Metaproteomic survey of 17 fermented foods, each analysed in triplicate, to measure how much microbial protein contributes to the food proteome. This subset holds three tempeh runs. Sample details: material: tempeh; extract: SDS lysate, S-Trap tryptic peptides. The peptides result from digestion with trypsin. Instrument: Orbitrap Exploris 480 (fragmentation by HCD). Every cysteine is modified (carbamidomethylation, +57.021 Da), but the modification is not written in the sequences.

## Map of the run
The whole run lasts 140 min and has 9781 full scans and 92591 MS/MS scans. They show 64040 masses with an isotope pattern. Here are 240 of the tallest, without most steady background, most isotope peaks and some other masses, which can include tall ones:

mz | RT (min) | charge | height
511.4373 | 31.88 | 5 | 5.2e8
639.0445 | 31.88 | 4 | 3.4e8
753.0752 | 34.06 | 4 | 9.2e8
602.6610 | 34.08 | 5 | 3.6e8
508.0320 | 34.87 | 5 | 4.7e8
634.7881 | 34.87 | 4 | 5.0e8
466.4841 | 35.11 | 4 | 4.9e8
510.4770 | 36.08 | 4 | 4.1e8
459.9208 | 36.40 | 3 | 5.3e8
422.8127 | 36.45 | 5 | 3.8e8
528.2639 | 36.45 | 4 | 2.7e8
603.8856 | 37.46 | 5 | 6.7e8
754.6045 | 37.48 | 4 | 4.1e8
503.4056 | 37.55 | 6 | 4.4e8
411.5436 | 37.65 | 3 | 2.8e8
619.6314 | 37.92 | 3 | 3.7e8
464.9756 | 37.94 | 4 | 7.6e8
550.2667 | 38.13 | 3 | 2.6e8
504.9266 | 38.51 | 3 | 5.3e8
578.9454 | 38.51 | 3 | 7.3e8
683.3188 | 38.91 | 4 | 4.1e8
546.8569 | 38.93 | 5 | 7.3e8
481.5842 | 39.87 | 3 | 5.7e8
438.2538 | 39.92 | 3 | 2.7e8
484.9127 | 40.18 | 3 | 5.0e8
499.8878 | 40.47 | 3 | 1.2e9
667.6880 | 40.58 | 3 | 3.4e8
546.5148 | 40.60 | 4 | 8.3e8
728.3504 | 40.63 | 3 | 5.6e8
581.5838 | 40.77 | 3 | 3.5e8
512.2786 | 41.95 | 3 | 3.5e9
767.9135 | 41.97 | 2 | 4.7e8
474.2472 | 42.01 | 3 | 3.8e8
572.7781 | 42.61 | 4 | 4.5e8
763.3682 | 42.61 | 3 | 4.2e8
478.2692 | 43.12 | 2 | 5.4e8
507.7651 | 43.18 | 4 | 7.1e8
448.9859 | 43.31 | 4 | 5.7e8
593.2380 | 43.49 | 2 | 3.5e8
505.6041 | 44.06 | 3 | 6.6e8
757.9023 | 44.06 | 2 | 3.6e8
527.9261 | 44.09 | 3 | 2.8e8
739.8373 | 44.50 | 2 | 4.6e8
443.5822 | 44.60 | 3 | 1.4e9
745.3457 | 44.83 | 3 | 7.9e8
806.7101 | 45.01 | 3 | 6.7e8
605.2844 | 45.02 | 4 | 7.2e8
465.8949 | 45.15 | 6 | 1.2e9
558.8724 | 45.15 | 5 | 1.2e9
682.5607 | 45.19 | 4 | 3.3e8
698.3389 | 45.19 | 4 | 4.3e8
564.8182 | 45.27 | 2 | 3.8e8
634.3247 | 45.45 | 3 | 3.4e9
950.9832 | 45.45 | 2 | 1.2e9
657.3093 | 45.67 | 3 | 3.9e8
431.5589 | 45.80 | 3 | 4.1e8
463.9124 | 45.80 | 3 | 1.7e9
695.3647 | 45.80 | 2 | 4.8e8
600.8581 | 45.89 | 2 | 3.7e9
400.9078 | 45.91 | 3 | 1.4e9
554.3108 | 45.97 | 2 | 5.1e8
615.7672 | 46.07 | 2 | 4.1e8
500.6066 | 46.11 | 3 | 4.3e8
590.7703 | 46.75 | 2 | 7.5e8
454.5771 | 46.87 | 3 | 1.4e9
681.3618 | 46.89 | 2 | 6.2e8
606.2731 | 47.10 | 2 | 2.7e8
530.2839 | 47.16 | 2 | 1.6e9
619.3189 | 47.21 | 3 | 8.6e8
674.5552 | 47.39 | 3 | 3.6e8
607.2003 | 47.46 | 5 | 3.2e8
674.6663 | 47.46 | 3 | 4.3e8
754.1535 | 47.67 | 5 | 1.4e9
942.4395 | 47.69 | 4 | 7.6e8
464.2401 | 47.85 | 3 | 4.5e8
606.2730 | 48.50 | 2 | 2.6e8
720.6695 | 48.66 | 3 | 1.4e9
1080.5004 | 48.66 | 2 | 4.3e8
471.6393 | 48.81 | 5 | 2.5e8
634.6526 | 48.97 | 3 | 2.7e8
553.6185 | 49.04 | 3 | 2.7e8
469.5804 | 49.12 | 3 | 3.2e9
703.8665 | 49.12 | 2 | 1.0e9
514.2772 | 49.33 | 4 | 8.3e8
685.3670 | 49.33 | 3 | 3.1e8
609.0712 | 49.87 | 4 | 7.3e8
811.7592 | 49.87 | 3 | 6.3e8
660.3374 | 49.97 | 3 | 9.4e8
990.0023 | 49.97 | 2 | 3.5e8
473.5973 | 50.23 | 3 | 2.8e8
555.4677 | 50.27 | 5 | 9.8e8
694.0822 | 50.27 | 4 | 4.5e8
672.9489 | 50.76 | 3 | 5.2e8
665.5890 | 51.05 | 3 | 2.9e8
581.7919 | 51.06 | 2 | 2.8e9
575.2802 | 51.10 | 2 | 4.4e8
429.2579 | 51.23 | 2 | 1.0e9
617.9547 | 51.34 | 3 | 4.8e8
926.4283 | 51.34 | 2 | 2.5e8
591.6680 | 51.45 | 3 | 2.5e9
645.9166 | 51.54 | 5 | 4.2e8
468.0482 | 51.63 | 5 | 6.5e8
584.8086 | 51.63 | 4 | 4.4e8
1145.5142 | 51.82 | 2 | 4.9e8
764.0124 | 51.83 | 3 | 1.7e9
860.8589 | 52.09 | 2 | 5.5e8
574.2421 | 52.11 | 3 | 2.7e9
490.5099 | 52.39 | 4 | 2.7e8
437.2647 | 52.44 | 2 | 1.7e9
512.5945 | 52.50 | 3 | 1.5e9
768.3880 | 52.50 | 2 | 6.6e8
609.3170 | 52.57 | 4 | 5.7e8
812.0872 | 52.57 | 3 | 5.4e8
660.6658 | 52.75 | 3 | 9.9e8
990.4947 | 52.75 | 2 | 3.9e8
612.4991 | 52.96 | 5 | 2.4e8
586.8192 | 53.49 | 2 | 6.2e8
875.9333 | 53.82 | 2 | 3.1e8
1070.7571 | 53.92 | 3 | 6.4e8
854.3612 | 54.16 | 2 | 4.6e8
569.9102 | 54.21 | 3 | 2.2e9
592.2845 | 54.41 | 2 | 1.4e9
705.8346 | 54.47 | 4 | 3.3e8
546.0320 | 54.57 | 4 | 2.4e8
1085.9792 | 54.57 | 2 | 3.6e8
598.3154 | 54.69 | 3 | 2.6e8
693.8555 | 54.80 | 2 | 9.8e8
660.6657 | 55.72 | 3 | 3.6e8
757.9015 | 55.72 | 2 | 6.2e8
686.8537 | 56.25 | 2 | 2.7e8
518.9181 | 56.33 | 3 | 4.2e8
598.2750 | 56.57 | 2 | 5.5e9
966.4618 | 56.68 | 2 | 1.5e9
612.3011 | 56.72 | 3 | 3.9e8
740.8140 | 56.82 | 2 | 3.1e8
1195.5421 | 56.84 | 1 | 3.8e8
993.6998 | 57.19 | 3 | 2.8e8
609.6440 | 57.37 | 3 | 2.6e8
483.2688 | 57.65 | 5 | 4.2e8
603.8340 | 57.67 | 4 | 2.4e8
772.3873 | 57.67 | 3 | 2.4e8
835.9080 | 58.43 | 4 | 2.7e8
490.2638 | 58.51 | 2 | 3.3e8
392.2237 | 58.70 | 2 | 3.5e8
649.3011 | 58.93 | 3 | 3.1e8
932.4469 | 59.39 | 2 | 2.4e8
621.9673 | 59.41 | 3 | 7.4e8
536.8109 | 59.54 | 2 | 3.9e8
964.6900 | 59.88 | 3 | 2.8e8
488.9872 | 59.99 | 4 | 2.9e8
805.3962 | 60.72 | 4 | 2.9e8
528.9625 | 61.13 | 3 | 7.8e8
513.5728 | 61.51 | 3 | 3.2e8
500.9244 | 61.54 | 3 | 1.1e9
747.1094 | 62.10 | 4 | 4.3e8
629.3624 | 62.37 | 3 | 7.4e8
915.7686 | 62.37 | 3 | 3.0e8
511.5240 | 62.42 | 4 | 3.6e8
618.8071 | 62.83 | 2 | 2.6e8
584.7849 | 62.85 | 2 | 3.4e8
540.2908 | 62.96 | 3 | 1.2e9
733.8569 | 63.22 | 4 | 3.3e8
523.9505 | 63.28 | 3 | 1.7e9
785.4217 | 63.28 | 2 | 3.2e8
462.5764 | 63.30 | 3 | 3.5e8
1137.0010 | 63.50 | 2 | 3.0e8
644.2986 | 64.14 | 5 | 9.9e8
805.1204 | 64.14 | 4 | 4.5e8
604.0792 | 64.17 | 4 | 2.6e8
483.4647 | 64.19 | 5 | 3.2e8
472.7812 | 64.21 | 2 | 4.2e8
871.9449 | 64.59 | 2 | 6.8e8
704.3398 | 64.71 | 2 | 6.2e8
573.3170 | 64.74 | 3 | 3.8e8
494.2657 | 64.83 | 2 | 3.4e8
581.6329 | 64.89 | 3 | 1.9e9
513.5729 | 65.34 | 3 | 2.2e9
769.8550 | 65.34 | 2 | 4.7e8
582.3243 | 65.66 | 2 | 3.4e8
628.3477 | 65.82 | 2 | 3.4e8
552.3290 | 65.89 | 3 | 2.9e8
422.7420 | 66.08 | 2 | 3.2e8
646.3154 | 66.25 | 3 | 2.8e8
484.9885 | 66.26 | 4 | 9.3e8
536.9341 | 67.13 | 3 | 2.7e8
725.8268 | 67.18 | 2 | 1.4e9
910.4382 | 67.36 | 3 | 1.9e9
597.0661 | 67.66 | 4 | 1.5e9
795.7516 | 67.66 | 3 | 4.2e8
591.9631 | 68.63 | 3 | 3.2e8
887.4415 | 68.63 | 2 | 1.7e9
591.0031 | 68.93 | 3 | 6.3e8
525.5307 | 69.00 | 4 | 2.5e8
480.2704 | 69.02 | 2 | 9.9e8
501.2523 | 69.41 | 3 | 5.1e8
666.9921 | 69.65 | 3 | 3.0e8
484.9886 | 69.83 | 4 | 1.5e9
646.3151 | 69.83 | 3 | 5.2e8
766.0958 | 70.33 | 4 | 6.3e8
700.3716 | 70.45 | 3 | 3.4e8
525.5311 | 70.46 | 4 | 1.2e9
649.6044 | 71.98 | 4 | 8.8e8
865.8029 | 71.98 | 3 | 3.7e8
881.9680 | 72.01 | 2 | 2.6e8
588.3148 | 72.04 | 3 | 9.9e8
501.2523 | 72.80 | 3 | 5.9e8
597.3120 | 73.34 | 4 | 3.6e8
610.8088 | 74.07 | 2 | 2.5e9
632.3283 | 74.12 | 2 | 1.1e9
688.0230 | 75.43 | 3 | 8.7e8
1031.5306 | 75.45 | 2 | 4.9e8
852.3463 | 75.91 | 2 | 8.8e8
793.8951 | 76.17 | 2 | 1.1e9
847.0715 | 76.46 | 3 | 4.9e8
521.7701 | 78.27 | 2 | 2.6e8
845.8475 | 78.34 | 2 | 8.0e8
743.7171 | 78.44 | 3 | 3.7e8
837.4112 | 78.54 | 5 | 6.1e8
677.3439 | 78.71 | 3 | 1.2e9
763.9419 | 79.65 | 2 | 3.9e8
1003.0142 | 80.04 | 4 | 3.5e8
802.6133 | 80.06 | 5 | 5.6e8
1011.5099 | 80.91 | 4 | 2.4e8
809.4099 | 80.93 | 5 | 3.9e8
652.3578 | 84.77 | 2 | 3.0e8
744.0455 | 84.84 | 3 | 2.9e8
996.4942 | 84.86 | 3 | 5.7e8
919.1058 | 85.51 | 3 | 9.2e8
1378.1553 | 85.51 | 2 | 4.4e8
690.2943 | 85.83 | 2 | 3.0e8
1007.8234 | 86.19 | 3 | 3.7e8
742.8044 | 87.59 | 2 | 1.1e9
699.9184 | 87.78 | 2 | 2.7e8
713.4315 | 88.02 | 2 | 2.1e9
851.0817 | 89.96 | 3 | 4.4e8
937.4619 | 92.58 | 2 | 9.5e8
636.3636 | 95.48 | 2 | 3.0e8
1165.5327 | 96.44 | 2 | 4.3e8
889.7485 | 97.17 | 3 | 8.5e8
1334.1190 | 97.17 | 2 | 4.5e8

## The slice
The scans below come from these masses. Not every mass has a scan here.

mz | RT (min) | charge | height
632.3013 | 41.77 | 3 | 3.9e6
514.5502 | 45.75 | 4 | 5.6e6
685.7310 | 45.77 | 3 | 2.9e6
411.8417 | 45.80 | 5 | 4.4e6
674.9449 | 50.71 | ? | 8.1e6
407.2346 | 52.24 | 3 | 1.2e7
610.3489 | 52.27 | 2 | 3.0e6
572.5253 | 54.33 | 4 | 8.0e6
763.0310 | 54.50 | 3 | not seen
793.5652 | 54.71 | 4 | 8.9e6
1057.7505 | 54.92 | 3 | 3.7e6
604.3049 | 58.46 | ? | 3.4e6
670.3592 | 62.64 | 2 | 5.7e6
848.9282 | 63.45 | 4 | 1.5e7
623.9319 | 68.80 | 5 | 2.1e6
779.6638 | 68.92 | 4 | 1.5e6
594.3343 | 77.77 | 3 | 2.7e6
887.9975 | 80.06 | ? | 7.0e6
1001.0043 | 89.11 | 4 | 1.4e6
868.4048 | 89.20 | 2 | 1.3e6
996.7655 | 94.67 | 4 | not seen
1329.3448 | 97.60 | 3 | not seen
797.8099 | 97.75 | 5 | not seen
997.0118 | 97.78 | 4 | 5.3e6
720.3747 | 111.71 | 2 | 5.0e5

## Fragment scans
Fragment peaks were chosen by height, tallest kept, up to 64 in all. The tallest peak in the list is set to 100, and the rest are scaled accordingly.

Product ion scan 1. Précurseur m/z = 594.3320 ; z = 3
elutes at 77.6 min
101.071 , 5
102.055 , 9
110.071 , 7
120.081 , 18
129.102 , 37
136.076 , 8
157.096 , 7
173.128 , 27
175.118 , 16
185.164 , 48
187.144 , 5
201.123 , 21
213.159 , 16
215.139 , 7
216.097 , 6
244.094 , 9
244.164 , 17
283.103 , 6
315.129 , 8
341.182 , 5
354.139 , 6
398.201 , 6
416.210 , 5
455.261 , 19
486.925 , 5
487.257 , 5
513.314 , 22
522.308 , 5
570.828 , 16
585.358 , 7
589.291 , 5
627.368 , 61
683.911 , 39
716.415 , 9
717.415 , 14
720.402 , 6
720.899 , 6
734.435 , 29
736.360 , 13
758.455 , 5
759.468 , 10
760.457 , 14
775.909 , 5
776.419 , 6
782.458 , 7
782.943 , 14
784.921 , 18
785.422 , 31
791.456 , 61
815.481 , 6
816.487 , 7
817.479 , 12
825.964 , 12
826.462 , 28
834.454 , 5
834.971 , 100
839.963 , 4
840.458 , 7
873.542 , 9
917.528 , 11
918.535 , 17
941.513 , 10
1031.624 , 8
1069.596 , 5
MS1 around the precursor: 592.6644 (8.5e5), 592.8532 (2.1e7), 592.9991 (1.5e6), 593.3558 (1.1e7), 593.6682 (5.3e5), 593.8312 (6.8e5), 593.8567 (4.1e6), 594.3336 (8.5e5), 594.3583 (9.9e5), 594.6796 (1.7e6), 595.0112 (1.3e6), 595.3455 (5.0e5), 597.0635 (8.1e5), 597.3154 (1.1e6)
Interpretation: LVEADALKMEIIPNPK (confident)
What each peak is:
- y11²⁺, 627.368
- a2, 185.164
- y1-H2O, 129.102
- y14²⁺ iso1, 785.422
- y4, 455.261
- y14²⁺, 784.921
- y2, 244.164
- b2, 213.159
- y8, 941.513
- immonium E, 102.055
- y13²⁺ iso1, 720.899
- y13²⁺, 720.402
- y15²⁺, 834.454
- y3-NH3, 341.182
- y14-H2O²⁺, 775.909
- internal-MEII, 487.257

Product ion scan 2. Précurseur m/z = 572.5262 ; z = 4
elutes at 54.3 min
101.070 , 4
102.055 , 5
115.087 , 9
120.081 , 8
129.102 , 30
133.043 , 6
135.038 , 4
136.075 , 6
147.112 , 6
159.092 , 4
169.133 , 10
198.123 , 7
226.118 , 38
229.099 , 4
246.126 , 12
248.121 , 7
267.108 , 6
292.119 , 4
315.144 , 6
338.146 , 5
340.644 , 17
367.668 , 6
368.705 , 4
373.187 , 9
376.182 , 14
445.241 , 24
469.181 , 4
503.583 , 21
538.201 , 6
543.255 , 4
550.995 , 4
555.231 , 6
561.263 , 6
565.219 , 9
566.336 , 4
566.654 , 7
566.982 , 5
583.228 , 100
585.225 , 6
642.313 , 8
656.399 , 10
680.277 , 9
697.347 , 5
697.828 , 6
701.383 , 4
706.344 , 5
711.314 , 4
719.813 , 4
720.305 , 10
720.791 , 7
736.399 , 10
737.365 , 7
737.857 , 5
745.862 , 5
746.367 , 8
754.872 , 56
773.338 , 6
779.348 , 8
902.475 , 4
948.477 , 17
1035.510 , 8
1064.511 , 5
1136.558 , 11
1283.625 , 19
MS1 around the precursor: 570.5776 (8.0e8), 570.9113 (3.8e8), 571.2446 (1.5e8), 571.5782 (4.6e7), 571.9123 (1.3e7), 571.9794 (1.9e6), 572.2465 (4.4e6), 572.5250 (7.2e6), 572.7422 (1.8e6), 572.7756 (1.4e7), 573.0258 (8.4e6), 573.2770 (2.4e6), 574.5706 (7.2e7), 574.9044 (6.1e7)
Interpretation: EHAMNPVPQFTSPDYKPSNK (confident)
What each peak is:
- b5, 583.228
- y13²⁺, 754.872
- internal-PQ, 226.118
- y1-H2O, 129.102
- y4, 445.241
- y13³⁺, 503.583
- y11, 1283.625
- b6²⁺, 340.644
- y8, 948.477
- y10, 1136.558
- y6, 736.399
- internal-PQF, 373.187
- b5-H2O, 565.219
- b6, 680.277
- y13-H2O²⁺ iso1, 746.367
- y9, 1035.510
- immonium F, 120.081
- b7, 779.348
- y11²⁺, 642.313
- internal-PQ-CO, 198.123
- b2, 267.108
- immonium Y, 136.075
- internal-PQFTS, 561.263
- a5, 555.231
- y1, 147.112
- y12-NH3²⁺, 697.828
- y12-H2O²⁺, 697.347
- a1, 102.055
- y13-H2O²⁺, 745.862
- y12²⁺, 706.344
- b3, 338.146
- y6²⁺, 368.705
- b5²⁺, 292.119
- immonium Q, 101.070
- b4, 469.181

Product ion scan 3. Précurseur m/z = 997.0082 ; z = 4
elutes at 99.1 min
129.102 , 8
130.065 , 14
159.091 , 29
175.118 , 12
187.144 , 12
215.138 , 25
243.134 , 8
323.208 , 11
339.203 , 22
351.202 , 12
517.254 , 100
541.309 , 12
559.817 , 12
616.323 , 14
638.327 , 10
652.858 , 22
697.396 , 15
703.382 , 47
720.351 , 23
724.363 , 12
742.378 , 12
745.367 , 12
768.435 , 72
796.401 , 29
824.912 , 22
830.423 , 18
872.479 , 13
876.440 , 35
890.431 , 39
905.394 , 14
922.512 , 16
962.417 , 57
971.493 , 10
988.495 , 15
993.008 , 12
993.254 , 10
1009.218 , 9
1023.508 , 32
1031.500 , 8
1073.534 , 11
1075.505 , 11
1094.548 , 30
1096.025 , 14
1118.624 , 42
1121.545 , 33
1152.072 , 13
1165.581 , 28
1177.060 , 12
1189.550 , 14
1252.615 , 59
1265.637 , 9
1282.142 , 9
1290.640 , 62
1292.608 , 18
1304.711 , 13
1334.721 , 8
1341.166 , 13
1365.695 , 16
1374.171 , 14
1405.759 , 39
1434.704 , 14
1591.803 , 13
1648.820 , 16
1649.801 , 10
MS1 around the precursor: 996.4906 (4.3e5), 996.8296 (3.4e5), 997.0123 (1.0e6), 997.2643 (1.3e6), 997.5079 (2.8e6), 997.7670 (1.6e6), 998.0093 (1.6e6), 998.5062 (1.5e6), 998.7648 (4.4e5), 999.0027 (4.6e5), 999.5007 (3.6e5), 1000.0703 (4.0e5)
Interpretation: GIRVN[Deamidated]GVAPGPVWTPIQPASKPAEMIQNLGCEVPMNR (tentative)
What each peak is:
- y4, 517.254
- b8, 768.435
- y23²⁺, 1290.640
- y8, 962.417
- b14²⁺, 703.382
- b12, 1118.624
- b14, 1405.759
- y20²⁺, 1121.545
- immonium W, 159.091
- b13²⁺, 652.858
- internal-PIQ, 339.203
- b10, 922.512
- b7, 697.396
- y7, 905.394
- y5, 616.323
- y10, 1189.550
- b17²⁺, 872.479
- y24²⁺, 1341.166
- b13, 1304.711
- internal-PGPV, 351.202
- b12²⁺, 559.817
- b5, 541.309
- y21-NH3²⁺, 1177.060
- y6, 745.367
- y1, 175.118
- y9, 1075.505
- internal-PGPVWT, 638.327
- y23-NH3²⁺, 1282.142
- b26²⁺, 1334.721

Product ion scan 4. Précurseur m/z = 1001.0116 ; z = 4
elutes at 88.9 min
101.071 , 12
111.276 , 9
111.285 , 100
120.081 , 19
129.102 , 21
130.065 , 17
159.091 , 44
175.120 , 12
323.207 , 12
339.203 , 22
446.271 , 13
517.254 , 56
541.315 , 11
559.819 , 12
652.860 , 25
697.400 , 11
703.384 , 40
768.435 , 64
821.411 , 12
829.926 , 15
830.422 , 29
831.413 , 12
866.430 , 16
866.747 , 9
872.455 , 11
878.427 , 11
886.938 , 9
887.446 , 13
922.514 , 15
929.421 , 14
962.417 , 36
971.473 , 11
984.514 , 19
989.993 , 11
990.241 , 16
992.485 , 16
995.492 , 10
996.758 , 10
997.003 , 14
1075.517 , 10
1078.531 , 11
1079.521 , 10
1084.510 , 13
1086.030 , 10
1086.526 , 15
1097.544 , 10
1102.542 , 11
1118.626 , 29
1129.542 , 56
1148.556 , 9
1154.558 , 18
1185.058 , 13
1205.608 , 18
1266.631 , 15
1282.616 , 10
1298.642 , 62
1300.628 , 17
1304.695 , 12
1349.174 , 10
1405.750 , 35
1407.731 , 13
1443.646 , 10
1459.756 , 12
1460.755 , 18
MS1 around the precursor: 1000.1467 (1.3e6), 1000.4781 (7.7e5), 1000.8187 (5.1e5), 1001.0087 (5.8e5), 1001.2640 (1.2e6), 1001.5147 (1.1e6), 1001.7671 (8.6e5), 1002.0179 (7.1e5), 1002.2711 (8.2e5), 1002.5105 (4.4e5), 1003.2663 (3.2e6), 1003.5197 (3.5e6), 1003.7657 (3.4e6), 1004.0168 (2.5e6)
Interpretation: GIRVN[Deamidated]GVAPGPVWTPIQPASKPAEM[Oxidation]IQNLGCEVPMNR (leaning)
What each peak is:
- b8, 768.435
- y23²⁺, 1298.642
- y4, 517.254
- y20²⁺, 1129.542
- immonium W, 159.091
- b14²⁺, 703.384
- y8, 962.417
- b14, 1405.750
- b12, 1118.626
- b13²⁺, 652.860
- internal-PIQ, 339.203
- b10, 922.514
- prec-NH3⁴⁺ iso1, 997.003
- y16-NH3²⁺, 929.421
- y21-NH3²⁺, 1185.058
- b13, 1304.695
- b12²⁺, 559.819
- y1, 175.120
- immonium Q, 101.071
- b7, 697.400
- b5, 541.315
- y29³⁺, 1078.531
- prec-NH3⁴⁺, 996.758
- y24²⁺, 1349.174
- y20-CH4SO²⁺, 1097.544
- y9, 1075.517

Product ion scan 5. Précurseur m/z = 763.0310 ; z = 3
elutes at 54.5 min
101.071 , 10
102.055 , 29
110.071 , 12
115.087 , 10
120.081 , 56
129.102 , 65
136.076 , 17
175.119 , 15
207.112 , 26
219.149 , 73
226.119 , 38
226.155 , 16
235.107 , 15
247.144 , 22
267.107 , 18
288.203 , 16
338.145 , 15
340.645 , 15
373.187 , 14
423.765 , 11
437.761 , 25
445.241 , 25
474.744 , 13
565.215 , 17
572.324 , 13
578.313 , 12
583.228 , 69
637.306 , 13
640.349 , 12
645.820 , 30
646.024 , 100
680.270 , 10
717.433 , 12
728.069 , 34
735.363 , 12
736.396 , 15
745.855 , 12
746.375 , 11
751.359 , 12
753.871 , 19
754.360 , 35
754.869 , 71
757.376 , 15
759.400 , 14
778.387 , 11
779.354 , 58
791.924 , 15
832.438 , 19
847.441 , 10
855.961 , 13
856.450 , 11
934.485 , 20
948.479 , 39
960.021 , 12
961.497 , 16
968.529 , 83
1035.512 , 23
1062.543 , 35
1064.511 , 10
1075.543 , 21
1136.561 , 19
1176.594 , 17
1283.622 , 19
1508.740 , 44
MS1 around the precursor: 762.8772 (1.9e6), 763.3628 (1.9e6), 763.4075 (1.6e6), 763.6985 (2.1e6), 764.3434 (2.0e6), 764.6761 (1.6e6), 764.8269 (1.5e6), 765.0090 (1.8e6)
Same neutral mass as scan 2, in a different charge state and at about the same time. Shared peaks include that scan's b7, y4, y6, y8, y9, y10, y11 and y13²⁺.
Interpretation: EHAMNPVPQFTSPDYKPSNK (confident)
What each peak is:
- y13²⁺, 754.869
- b5, 583.228
- y1-H2O, 129.102
- b7, 779.354
- immonium F, 120.081
- y13, 1508.740
- y8, 948.479
- a1, 102.055
- y4, 445.241
- y9, 1035.512
- y10, 1136.561
- y11, 1283.622
- b2, 267.107
- b5-H2O, 565.215
- immonium Y, 136.076
- b6²⁺, 340.645
- b3, 338.145
- y6, 736.396
- internal-PQF, 373.187
- y8²⁺, 474.744
- immonium H, 110.071
- a7, 751.359
- immonium Q, 101.071

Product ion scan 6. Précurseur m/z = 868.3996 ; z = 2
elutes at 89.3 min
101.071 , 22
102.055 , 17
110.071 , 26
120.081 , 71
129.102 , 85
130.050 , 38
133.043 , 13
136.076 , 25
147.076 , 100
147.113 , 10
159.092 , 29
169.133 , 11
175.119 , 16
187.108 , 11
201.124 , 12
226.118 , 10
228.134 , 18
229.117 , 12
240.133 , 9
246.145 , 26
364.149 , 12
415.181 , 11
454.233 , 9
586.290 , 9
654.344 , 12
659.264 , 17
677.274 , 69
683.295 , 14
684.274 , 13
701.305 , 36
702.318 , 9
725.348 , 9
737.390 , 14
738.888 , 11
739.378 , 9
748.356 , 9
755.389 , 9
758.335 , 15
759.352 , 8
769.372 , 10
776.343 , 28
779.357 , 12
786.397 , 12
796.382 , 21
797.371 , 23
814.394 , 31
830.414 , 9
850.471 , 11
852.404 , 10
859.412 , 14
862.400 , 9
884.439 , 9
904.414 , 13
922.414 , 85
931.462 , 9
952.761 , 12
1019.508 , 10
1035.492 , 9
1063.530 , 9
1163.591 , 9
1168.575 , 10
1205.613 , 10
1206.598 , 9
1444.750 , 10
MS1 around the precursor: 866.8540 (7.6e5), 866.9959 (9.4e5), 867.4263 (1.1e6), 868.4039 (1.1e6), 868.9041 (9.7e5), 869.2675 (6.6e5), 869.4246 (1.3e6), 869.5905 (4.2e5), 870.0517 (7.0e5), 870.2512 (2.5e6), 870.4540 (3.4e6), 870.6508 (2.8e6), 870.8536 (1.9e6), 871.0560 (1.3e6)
Interpretation: LDATANDIPSETFDVQ (fairly confident)
What each peak is:
- y1, 147.076
- y8, 922.414
- immonium F, 120.081
- internal-PSETFD, 677.274
- y1-NH3, 130.050
- b7, 701.305
- b8, 814.394
- y2, 246.145
- b8-NH3, 797.371
- immonium Q, 101.071
- b8-H2O, 796.382
- y2-H2O, 228.134
- immonium E, 102.055
- prec-H2O²⁺, 859.412
- b7-H2O, 683.295
- y8-H2O, 904.414
- b7-NH3, 684.274
- a8, 786.397
- b2, 229.117
- a2, 201.124
- internal-TFD, 364.149
- internal-PSET, 415.181
- b6, 586.290
- y9, 1035.492
- b5-H2O, 454.233

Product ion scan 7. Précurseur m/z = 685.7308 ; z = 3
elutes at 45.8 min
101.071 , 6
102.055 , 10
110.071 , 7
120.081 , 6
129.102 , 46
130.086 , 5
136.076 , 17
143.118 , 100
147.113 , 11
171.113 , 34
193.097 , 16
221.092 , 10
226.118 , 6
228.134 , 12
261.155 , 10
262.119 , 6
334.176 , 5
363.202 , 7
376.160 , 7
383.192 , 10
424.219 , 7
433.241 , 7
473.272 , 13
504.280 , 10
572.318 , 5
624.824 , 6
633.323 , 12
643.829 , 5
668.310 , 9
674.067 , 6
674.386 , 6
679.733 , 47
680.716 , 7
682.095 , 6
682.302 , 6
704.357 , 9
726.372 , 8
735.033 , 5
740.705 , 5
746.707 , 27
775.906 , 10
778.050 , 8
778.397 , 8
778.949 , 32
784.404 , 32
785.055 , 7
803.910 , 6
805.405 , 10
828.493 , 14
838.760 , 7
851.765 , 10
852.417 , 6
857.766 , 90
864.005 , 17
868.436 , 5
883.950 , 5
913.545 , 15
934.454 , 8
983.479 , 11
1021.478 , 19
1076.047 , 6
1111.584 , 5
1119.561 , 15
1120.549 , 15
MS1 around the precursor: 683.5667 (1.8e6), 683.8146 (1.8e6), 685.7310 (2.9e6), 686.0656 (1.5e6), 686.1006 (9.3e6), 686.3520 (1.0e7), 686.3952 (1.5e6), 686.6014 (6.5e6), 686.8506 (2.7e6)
Interpretation: QTVAVGVIKSVEKKDPTGAK (fairly confident)
What each peak is:
- prec-H2O³⁺, 679.733
- y1-H2O, 129.102
- y15²⁺, 778.949
- y17²⁺, 864.005
- y18²⁺, 913.545
- y16²⁺, 828.493
- y5, 473.272
- y5-H2O²⁺, 228.134
- y1, 147.113
- b4-NH3, 383.192
- immonium E, 102.055
- a1, 101.071
- y1-NH3, 130.086
Another precursor seems to contribute: AVGYLSGKTEETKEKVSETAEATANK (4+), giving b2 171.113, y2 261.155, y4 433.241, b5 504.280, y6 633.323, y7 704.357, y8 805.405, y10 1021.478, y11 1120.549

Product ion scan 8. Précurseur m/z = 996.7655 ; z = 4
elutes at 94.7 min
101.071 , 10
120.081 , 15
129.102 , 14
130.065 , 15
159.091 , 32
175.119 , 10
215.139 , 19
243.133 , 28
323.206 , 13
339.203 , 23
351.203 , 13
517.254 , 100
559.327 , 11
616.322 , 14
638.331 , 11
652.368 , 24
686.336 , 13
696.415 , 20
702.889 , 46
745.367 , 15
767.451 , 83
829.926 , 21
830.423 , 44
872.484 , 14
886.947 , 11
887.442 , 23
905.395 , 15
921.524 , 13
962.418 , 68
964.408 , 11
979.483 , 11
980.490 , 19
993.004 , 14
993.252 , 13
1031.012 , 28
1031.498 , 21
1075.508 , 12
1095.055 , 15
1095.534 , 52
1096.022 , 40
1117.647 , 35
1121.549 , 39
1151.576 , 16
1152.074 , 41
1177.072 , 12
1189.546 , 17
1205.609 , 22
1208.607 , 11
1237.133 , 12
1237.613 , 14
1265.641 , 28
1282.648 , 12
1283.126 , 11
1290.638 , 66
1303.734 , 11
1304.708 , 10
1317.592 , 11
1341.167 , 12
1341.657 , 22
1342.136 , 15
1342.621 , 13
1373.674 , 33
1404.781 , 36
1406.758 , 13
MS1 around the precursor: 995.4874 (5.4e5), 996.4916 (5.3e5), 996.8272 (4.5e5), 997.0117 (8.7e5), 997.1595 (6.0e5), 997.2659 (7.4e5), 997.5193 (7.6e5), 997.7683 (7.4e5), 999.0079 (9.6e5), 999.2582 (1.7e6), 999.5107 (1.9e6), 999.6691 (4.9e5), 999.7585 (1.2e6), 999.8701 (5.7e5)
Interpretation: GIRVNGVAPGPVWTPIQPASKPAEMIQNLGCEVPMNR (fairly confident)
What each peak is:
- y4, 517.254
- b8, 767.451
- y8, 962.418
- y23²⁺, 1290.638
- b14²⁺, 702.889
- y20²⁺, 1121.549
- b14, 1404.781
- b12, 1117.647
- immonium W, 159.091
- b13²⁺, 652.368
- internal-PIQ, 339.203
- b7, 696.415
- y10, 1189.546
- y7, 905.395
- y6, 745.367
- y5, 616.322
- b10, 921.524
- internal-PGPV, 351.203
- y9, 1075.508
- y24²⁺, 1341.167
- internal-PGPVWT, 638.331
- b13, 1303.734
- y11, 1317.592
- b12²⁺, 559.327
- immonium Q, 101.071
- y1, 175.119

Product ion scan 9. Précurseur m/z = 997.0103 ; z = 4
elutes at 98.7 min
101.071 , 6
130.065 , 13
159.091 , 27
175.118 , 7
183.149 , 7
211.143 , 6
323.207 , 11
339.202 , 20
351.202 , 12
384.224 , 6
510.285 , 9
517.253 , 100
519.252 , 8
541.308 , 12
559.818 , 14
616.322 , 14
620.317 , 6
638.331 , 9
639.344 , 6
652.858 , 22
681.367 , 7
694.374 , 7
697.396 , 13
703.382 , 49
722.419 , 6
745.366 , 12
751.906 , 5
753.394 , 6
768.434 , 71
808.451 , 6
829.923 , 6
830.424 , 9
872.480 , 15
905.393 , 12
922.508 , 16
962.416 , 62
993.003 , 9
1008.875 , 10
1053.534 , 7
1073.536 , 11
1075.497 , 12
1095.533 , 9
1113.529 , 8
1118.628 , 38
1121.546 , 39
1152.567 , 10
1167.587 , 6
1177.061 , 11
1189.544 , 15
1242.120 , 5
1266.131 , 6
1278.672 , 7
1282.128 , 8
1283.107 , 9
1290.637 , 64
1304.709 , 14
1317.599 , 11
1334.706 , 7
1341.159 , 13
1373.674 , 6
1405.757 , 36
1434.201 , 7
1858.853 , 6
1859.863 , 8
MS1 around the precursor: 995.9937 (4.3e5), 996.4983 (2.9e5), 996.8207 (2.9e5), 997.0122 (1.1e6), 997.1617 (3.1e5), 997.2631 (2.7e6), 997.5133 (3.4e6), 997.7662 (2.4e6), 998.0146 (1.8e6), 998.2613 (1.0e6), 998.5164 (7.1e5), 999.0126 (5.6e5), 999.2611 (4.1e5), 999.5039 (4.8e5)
Compared with scan 8, this peptide measures about 0.98 Da heavier. Recurring here: that scan's y7, y8, y9, y10, y11, y20²⁺, y23²⁺ and y24²⁺. Moved by the same mass, divided by the ion's charge: that scan's b7 to 697.396, b8 to 768.434, b10 to 922.508, b12 to 1118.628, b12²⁺ to 559.818.
Interpretation: GIRVN[Deamidated]GVAPGPVWTPIQPASKPAEMIQNLGCEVPMNR (fairly confident)
What each peak is:
- y4, 517.253
- b8, 768.434
- y23²⁺, 1290.637
- y8, 962.416
- b14²⁺, 703.382
- y20²⁺, 1121.546
- b12, 1118.628
- b14, 1405.757
- immonium W, 159.091
- b13²⁺, 652.858
- internal-PIQ, 339.202
- b10, 922.508
- b17²⁺, 872.480
- y10, 1189.544
- b12²⁺, 559.818
- y5, 616.322
- b13, 1304.709
- b7, 697.396
- y24²⁺, 1341.159
- internal-PGPV, 351.202
- y9, 1075.497
- b5, 541.308
- y7, 905.393
- y6, 745.366
- y21-NH3²⁺, 1177.061
- y11, 1317.599
- internal-PGPVWT, 638.331
- b11²⁺, 510.285
- y23-NH3²⁺, 1282.128
- y16 iso1, 1859.863
- y25²⁺, 1434.201
- internal-PI-CO, 183.149
- b14-H2O²⁺, 694.374
- b26²⁺, 1334.706
- y1, 175.118
- internal-PI, 211.143
- b16²⁺, 808.451
- y16, 1858.853
- internal-PASK, 384.224
- immonium Q, 101.071
- b15²⁺, 751.906
- y22²⁺, 1242.120

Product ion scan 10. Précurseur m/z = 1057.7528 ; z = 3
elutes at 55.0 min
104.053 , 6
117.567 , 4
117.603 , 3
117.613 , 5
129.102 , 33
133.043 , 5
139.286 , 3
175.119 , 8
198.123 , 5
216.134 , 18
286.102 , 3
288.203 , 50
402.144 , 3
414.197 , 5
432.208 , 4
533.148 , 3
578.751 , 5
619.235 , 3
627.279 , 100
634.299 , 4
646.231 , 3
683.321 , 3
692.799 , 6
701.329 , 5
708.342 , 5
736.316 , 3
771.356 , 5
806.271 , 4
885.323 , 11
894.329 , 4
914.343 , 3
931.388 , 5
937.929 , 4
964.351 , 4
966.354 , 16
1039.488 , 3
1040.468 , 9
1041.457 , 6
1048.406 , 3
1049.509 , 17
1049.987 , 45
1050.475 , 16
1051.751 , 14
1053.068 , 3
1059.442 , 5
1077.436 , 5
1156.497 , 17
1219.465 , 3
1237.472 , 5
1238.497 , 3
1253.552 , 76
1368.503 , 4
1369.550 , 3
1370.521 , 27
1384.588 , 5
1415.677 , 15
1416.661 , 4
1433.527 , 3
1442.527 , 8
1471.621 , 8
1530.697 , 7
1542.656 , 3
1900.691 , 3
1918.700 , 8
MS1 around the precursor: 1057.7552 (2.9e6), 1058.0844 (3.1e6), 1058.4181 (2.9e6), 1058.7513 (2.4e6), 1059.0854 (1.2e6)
Interpretation: ESSKPCCDLCMCTASMPPQCHCADIR (confident)
What each peak is:
- y10²⁺, 627.279
- y10, 1253.552
- y2, 288.203
- y22²⁺, 1370.521
- internal-SK, 216.134
- y9, 1156.497
- prec-H2O³⁺, 1051.751
- b15-H2O²⁺, 885.323
- b24²⁺, 1442.527
- b16, 1918.700
- y12, 1471.621
- y1, 175.119
- y11²⁺, 692.799
- immonium M, 104.053
- y11, 1384.588
- y8, 1059.442
- b10, 1237.472
- internal-SK-H2O, 198.123
- immonium C(cam), 133.043
- b9, 1077.436
- y6, 771.356
- y9²⁺, 578.751
- b4-H2O, 414.197
- y7, 931.388
- y5, 634.299
- b11, 1368.503
- b4, 432.208
- b15²⁺, 894.329
- b8, 964.351
- y12²⁺, 736.316
- b10²⁺, 619.235
- y13, 1542.656
- b16-H2O, 1900.691
- b24-H2O²⁺, 1433.527
- internal-PCCDL, 646.231
- internal-PCCD, 533.148
- b3-H2O, 286.102

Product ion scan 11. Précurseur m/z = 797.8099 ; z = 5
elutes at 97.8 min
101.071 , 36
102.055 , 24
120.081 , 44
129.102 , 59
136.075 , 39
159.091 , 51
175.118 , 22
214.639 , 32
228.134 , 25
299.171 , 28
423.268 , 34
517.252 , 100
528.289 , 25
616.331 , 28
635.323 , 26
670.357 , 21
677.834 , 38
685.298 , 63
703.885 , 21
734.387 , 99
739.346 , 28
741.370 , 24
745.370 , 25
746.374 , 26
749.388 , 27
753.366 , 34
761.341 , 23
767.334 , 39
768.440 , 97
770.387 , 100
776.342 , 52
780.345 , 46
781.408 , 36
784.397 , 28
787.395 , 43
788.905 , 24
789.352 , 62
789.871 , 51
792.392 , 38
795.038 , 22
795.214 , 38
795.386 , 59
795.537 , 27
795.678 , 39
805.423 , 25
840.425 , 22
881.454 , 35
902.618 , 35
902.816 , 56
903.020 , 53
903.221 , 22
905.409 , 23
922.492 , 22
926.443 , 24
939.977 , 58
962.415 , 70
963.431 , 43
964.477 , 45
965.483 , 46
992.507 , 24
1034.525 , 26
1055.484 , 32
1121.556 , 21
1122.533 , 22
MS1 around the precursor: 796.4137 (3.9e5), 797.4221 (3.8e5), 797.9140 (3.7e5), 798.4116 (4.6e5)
Interpretation: GIRVN[Deamidated]GVAPGPVWTPIQPASKPAEMIQNLGCEVPMNR (tentative); else GIR[Deamidated]VNGVAPGPVWTPIQPASKPAEMIQNLGCEVPMNR (doubtful)
What each peak is under the best match:
- y4, 517.252
- b8, 768.440
- y8, 962.415
- immonium W, 159.091
- immonium Q, 101.071
- y5, 616.331
- y6, 745.370
- immonium E, 102.055
- y7, 905.409
- y1, 175.118
- y20²⁺, 1121.556

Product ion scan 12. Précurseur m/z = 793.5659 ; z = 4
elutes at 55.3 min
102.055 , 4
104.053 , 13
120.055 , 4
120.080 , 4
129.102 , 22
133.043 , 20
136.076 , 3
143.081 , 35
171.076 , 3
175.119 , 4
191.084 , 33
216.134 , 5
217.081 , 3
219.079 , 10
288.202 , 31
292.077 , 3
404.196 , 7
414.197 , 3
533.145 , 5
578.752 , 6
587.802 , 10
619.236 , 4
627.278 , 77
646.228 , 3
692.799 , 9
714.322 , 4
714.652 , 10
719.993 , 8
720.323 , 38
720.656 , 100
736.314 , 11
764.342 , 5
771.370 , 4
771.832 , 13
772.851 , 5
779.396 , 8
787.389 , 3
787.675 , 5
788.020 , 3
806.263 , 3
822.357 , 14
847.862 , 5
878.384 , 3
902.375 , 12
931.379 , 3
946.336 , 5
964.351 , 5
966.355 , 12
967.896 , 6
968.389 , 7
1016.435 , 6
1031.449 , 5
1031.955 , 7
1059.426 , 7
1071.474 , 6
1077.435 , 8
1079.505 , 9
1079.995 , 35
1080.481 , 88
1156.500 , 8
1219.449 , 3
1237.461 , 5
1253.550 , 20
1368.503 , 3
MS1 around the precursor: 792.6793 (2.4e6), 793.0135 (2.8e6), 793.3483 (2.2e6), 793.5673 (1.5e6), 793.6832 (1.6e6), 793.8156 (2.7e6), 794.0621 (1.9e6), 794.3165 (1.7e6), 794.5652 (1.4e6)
Same neutral mass as scan 10, at another charge and at about the same time. Recurring here: that scan's y2, y7, y9, y9²⁺, y10, y10²⁺, y11²⁺ and y12²⁺.
Interpretation: ESSKPCCDLCMCTASMPPQCHCADIR (confident)
What each peak is:
- y10²⁺, 627.278
- y2, 288.202
- immonium C(cam), 133.043
- y10, 1253.550
- y14²⁺, 822.357
- immonium M, 104.053
- y13²⁺, 771.832
- y15²⁺, 902.375
- y12²⁺, 736.314
- y11²⁺, 692.799
- b9, 1077.435
- y9, 1156.500
- y16²⁺ iso1, 968.389
- y9²⁺, 578.752
- y16²⁺, 967.896
- b10, 1237.461
- b8-H2O, 946.336
- internal-PCCD, 533.145
- b8, 964.351
- y1, 175.119
- b10²⁺, 619.236
- a1, 102.055
- b10-H2O, 1219.449
- b4-H2O, 414.197
- internal-PCCDL, 646.228
- b11, 1368.503
- internal-PCCDLC, 806.263
- y7, 931.379
- b2, 217.081

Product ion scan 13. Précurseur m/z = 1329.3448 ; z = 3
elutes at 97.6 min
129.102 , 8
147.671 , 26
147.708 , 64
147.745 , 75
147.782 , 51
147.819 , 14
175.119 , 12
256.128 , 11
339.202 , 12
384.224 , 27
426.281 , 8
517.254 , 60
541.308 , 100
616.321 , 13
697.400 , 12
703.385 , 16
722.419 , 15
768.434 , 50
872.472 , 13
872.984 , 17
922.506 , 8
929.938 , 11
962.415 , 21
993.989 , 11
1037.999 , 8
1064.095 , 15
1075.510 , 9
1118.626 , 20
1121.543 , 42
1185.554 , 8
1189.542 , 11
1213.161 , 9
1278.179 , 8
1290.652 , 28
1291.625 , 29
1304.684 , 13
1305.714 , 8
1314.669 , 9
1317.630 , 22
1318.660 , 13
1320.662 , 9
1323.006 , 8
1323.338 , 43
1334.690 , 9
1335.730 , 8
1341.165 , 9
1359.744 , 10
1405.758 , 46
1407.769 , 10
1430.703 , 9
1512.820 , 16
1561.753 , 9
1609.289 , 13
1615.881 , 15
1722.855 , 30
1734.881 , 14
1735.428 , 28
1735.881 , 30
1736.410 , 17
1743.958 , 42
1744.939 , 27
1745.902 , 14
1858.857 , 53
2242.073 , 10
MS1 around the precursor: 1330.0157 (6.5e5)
Interpretation: GIRVN[Deamidated]GVAPGPVWTPIQPASKPAEMIQNLGCEVPMNR with an M+1 precursor (fairly confident)
What each peak is:
- b5, 541.308
- y4, 517.254
- y16, 1858.857
- b8, 768.434
- b14, 1405.758
- prec-NH3³⁺, 1323.338
- b17, 1743.958
- y20²⁺, 1121.543
- y32²⁺, 1722.855
- y23²⁺, 1290.652
- internal-PASK, 384.224
- y8, 962.415
- b12, 1118.626
- b14²⁺, 703.385
- b16, 1615.881
- b21²⁺, 1064.095
- b33²⁺, 1734.881
- y29²⁺, 1609.289
- y5, 616.321
- b17²⁺, 872.472
- b7, 697.400
- y1, 175.119
- internal-PIQ, 339.202
- y16²⁺, 929.938
- y10, 1189.542
- internal-PAS, 256.128
- y17²⁺, 993.989
- y20, 2242.073
- y13, 1561.753
- y9, 1075.510
- y12, 1430.703
- y24²⁺, 1341.165
- b4, 426.281
- y21²⁺, 1185.554
- b10, 922.506
- b25²⁺, 1278.179
- prec-H2O³⁺, 1323.006

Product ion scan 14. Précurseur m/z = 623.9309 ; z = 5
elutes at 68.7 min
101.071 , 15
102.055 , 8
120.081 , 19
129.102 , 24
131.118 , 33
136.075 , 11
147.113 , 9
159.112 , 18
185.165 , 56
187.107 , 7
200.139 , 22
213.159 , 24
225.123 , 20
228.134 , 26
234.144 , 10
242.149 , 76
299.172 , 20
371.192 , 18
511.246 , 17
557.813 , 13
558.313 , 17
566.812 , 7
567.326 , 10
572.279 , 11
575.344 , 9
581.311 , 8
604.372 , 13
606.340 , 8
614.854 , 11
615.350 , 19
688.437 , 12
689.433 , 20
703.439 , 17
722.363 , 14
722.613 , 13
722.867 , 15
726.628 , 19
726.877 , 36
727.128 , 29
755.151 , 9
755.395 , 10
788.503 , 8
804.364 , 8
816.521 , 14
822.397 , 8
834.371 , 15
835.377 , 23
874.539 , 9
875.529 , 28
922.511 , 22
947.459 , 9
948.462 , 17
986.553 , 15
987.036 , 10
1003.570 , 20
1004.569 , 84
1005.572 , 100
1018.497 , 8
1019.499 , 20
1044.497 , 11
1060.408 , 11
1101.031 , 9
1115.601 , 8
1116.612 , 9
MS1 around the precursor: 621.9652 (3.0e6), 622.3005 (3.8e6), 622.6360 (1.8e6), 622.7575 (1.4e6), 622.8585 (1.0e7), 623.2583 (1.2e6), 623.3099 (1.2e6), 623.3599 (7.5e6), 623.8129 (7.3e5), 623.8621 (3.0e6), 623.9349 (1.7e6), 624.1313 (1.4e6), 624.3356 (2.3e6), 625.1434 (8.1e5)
Interpretation: VLFGREEGQQQGEERLQESVIVEISKK (fairly confident)
What each peak is:
- a2, 185.165
- b2, 213.159
- y1-H2O, 129.102
- y16²⁺, 922.511
- y16³⁺, 615.350
- immonium F, 120.081
- internal-LQE, 371.192
- y4³⁺, 159.112
- y6, 703.439
- y10-NH3²⁺ iso1, 558.313
- y17²⁺, 986.553
- immonium Q, 101.071
- y7, 816.521
- y5, 604.372
- y10-NH3²⁺, 557.813
- b19²⁺, 1101.031
- y1, 147.113
- immonium E, 102.055

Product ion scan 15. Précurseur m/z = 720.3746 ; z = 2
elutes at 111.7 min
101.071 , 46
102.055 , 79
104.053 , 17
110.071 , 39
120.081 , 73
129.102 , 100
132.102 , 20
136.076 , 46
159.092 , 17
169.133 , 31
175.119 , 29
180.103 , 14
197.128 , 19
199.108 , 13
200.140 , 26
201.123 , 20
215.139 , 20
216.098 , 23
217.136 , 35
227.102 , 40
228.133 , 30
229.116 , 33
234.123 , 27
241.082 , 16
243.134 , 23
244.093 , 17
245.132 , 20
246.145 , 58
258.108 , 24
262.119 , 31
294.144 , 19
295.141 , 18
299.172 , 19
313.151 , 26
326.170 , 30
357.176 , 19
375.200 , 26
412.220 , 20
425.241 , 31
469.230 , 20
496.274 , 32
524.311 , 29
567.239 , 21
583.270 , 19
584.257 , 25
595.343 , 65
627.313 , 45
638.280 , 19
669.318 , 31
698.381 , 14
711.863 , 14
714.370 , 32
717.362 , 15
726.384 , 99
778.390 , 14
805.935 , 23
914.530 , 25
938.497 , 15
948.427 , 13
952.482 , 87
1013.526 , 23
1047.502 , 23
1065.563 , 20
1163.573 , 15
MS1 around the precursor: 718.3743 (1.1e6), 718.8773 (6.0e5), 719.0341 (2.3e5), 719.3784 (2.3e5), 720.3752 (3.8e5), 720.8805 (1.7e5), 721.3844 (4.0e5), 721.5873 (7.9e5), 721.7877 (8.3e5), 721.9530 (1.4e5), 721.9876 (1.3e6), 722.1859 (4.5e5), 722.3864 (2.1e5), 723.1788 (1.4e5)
Interpretation: VPEVVAMPELENL (confident)
What each peak is:
- b7, 726.384
- b9, 952.482
- immonium E, 102.055
- b6, 595.343
- y2, 246.145
- internal-PEVVAM, 627.313
- y2-NH3, 229.116
- y6, 714.370
- internal-PEVVA, 496.274
- b4, 425.241
- a2, 169.133
- b3, 326.170
- y2-H2O, 228.133
- b5, 524.311
- internal-PELE, 469.230
- y1, 132.102
- b10, 1065.563
- y3-H2O, 357.176
- internal-PELEN, 583.270
- b2, 197.128
- immonium M, 104.053
- prec-NH3²⁺, 711.863

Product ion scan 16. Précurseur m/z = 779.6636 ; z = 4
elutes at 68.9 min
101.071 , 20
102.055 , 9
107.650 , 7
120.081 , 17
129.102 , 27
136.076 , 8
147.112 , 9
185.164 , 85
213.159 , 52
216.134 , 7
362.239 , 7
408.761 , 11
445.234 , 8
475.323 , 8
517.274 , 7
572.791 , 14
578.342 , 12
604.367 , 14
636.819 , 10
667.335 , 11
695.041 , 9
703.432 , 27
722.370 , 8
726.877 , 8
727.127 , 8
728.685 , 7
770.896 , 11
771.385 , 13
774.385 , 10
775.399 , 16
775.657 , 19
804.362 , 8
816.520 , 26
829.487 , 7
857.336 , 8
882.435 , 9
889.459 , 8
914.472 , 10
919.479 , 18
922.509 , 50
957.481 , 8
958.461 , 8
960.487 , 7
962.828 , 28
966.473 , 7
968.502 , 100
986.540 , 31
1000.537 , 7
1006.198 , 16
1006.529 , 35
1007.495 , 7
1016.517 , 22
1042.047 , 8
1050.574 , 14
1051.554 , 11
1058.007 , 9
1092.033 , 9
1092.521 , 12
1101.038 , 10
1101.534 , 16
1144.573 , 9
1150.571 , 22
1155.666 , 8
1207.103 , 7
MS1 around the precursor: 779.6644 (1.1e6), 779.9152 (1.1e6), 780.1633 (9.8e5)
The same neutral mass as scan 14, at another charge and at about the same time. Recurring here: scan 14's b2, b19²⁺, y1, y5, y6, y7, y16²⁺ and y17²⁺.
Interpretation: VLFGREEGQQQGEERLQESVIVEISKK (confident)
What each peak is:
- y25³⁺, 968.502
- a2, 185.164
- b2, 213.159
- y16²⁺, 922.509
- y26³⁺ iso1, 1006.529
- y17²⁺, 986.540
- y1-H2O, 129.102
- y6, 703.432
- y7, 816.520
- b20²⁺, 1150.571
- b9, 1016.517
- immonium Q, 101.071
- prec-NH3⁴⁺ iso1, 775.657
- y24³⁺, 919.479
- immonium F, 120.081
- prec-NH3⁴⁺, 775.399
- y26³⁺, 1006.198
- b19²⁺ iso1, 1101.534
- y18²⁺, 1050.574
- b10²⁺, 572.791
- y5, 604.367
- b19-NH3²⁺, 1092.521
- y7²⁺, 408.761
- b11²⁺, 636.819
- b19²⁺, 1101.038
- immonium E, 102.055
- y1, 147.112
- b19-H2O²⁺, 1092.033
- b10, 1144.573
- y4, 475.323
- y18-NH3²⁺, 1042.047
- internal-SK, 216.134
- b21²⁺, 1207.103
- y14²⁺, 829.487
- y3, 362.239

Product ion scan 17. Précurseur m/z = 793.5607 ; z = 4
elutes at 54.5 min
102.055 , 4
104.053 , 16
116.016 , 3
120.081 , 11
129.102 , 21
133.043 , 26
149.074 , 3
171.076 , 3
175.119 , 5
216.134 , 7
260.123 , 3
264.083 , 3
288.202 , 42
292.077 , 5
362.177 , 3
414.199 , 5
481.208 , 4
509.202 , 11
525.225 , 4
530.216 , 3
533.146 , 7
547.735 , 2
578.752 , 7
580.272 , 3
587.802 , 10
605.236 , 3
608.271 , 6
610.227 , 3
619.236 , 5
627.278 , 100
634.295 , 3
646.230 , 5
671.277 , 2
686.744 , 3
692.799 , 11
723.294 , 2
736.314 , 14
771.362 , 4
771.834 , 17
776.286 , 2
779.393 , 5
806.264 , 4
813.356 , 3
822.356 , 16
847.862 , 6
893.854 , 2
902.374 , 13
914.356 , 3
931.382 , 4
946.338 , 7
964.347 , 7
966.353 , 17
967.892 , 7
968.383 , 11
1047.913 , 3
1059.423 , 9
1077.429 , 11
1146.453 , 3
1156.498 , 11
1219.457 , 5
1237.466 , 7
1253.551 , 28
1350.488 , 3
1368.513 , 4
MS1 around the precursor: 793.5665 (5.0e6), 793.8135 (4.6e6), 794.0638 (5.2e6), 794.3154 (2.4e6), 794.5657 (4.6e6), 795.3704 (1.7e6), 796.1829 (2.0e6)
The same precursor as scan 12. Shared peaks include that scan's y10, y10²⁺, y11²⁺, y12²⁺, y13²⁺, y14²⁺, y15²⁺ and y16²⁺.
Interpretation: ESSKPCCDLCMCTASMPPQCHCADIR (confident)
What each peak is:
- y10²⁺, 627.278
- y2, 288.202
- y10, 1253.551
- immonium C(cam), 133.043
- y13²⁺, 771.834
- y14²⁺, 822.356
- immonium M, 104.053
- y12²⁺, 736.314
- y15²⁺, 902.374
- y11²⁺, 692.799
- y9, 1156.498
- b9, 1077.429
- b9-H2O, 1059.423
- b10, 1237.466
- y16²⁺, 967.892
- internal-SK, 216.134
- internal-PCCD, 533.146
- b8-H2O, 946.338
- y9²⁺, 578.752
- b8, 964.347
- b10²⁺, 619.236
- y1, 175.119
- internal-CM, 292.077
- internal-PCCDL, 646.230
- b4-H2O, 414.199
- b10-H2O, 1219.457
- b11, 1368.513
- y6, 771.362
- y7, 931.382
- internal-PCCDLC, 806.264
- a1, 102.055
- y5, 634.295
- internal-TAS, 260.123
- b10-H2O²⁺, 610.227
- internal-CM-CO, 264.083
- b9-H2O²⁺, 530.216
- y17²⁺, 1047.913
- y14-H2O²⁺, 813.356
- y7-NH3, 914.356
- b11-H2O, 1350.488
- b6-H2O, 671.277
- y15-NH3²⁺, 893.854

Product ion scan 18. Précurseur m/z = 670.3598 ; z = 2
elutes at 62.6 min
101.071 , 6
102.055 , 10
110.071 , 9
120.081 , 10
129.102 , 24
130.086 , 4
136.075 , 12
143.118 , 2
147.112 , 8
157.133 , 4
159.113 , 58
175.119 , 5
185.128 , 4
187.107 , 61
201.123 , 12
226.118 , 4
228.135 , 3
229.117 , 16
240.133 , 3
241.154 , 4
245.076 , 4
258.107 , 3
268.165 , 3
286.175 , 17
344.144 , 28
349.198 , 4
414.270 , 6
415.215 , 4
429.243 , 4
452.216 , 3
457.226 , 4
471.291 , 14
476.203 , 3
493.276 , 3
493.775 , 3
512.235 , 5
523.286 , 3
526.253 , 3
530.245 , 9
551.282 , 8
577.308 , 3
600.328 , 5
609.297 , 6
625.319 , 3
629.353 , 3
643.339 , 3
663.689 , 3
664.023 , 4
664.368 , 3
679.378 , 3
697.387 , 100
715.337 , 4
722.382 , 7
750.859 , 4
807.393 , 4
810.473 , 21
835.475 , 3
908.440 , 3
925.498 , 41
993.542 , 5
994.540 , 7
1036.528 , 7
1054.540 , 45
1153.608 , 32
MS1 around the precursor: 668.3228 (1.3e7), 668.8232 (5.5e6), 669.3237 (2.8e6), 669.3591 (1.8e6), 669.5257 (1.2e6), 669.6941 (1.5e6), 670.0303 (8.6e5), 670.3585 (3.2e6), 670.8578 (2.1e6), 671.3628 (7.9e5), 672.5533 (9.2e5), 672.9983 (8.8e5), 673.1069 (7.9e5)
Interpretation: SVVEDLPEGPAVK (confident)
What each peak is:
- y7, 697.387
- b2, 187.107
- a2, 159.113
- y10, 1054.540
- y9, 925.498
- y11, 1153.608
- internal-VED, 344.144
- y1-H2O, 129.102
- y8, 810.473
- b3, 286.175
- internal-VE, 229.117
- y5, 471.291
- internal-VE-CO, 201.123
- immonium E, 102.055
- b5, 530.245
- internal-PEGPAV, 551.282
- y1, 147.112
- y10-H2O, 1036.528
- y4, 414.270
- b5-H2O, 512.235
- y6, 600.328
- internal-ED, 245.076
- internal-GPA, 226.118
- y1-NH3, 130.086
- y7²⁺, 349.198
- internal-VEDL, 457.226
- b4, 415.215
- internal-PEGPA, 452.216
- y7-H2O, 679.378
- b6-H2O, 625.319
- y11²⁺, 577.308
- b9-H2O, 908.440
- b3-H2O, 268.165

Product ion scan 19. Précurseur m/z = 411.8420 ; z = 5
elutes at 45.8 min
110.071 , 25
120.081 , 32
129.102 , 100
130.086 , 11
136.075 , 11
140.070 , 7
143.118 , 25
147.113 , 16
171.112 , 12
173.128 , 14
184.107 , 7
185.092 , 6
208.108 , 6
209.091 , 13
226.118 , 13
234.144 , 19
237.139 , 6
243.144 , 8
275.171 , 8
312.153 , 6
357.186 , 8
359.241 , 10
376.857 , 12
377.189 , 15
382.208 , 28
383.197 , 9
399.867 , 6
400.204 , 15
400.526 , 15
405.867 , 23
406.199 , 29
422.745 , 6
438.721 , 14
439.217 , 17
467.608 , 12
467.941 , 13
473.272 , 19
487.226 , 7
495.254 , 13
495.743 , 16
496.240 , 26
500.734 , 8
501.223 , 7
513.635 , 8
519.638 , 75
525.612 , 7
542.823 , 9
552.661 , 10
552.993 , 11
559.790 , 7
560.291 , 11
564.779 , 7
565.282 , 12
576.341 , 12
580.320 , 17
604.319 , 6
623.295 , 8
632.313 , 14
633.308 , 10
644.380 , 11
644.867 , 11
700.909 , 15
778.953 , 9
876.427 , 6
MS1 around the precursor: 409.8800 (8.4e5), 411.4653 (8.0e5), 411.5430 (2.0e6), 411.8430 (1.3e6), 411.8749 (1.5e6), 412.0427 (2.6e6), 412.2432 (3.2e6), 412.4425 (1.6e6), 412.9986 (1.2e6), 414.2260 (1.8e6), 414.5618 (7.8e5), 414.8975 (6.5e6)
The same neutral mass as scan 7, at another charge and at about the same time. Recurring here: scan 7's y1, y5 and y15²⁺.
Interpretation: QTVAVGVIKSVEKKDPTGAK (confident)
What each peak is:
- y1-H2O, 129.102
- y15³⁺, 519.638
- b4-H2O, 382.208
- y5, 473.272
- y11²⁺, 580.320
- y1, 147.113
- y13²⁺, 700.909
- y13³⁺ iso1, 467.941
- y13³⁺, 467.608
- y17³⁺, 576.341
- y16³⁺ iso1, 552.993
- y1-NH3, 130.086
- y16³⁺, 552.661
- y15²⁺, 778.953
- b4-NH3, 383.197
- y3, 275.171
- b3-NH3, 312.153
- y5²⁺, 237.139
- y8²⁺, 422.745

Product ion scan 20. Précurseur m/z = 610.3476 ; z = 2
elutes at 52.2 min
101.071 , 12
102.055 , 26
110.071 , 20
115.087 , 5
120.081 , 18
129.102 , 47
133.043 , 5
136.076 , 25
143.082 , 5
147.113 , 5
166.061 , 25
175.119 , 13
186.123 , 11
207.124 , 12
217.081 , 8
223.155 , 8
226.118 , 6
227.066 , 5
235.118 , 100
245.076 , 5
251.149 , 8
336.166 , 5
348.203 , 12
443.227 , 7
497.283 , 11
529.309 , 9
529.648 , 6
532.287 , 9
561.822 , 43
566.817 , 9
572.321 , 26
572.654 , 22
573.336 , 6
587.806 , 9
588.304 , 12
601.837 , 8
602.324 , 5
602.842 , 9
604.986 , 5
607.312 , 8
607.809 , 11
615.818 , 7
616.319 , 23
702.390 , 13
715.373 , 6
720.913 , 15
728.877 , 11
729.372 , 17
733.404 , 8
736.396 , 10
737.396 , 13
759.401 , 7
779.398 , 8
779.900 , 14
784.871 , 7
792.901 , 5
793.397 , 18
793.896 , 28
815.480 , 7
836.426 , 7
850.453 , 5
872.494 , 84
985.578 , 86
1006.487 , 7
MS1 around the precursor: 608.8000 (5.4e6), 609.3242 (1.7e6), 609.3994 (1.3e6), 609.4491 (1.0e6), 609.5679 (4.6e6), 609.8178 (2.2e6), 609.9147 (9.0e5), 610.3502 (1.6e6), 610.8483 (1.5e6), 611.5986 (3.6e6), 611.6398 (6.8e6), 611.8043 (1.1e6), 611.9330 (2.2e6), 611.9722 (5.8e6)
Interpretation: PHIGINVNSIR (confident)
What each peak is:
- b2, 235.118
- y9, 985.578
- y8, 872.494
- y10²⁺, 561.822
- immonium H, 110.071
- y1, 175.119
- y6, 702.390
- a2, 207.124
- b3, 348.203
- prec-NH3²⁺, 601.837
- y7, 815.480

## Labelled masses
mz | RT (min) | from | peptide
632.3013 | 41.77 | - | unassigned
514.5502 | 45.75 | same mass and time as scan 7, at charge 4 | QTVAVGVIKSVEKKDPTGAK
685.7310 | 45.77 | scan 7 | QTVAVGVIKSVEKKDPTGAK
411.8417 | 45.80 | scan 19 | QTVAVGVIKSVEKKDPTGAK
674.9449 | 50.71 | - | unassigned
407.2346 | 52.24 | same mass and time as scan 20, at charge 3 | PHIGINVNSIR
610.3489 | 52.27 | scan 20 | PHIGINVNSIR
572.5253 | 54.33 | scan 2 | EHAMNPVPQFTSPDYKPSNK
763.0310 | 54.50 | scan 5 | EHAMNPVPQFTSPDYKPSNK
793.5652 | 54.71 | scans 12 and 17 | ESSKPCCDLCMCTASMPPQCHCADIR
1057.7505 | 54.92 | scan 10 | ESSKPCCDLCMCTASMPPQCHCADIR
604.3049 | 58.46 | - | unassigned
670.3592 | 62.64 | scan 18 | SVVEDLPEGPAVK
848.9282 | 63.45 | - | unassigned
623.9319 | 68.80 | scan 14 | VLFGREEGQQQGEERLQESVIVEISKK
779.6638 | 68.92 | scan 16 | VLFGREEGQQQGEERLQESVIVEISKK
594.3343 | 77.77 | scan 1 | LVEADALKMEIIPNPK
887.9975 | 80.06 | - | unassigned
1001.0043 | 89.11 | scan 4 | GIRVN[Deamidated]GVAPGPVWTPIQPASKPAEM[Oxidation]IQNLGCEVPMNR (uncertain)
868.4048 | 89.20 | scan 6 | LDATANDIPSETFDVQ
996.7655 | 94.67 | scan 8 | GIRVNGVAPGPVWTPIQPASKPAEMIQNLGCEVPMNR
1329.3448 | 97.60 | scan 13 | GIRVN[Deamidated]GVAPGPVWTPIQPASKPAEMIQNLGCEVPMNR with an M+1 precursor
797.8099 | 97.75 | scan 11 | GIRVN[Deamidated]GVAPGPVWTPIQPASKPAEMIQNLGCEVPMNR (only a guess)
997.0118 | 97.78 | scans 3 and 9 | GIRVN[Deamidated]GVAPGPVWTPIQPASKPAEMIQNLGCEVPMNR
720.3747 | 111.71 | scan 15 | VPEVVAMPELENL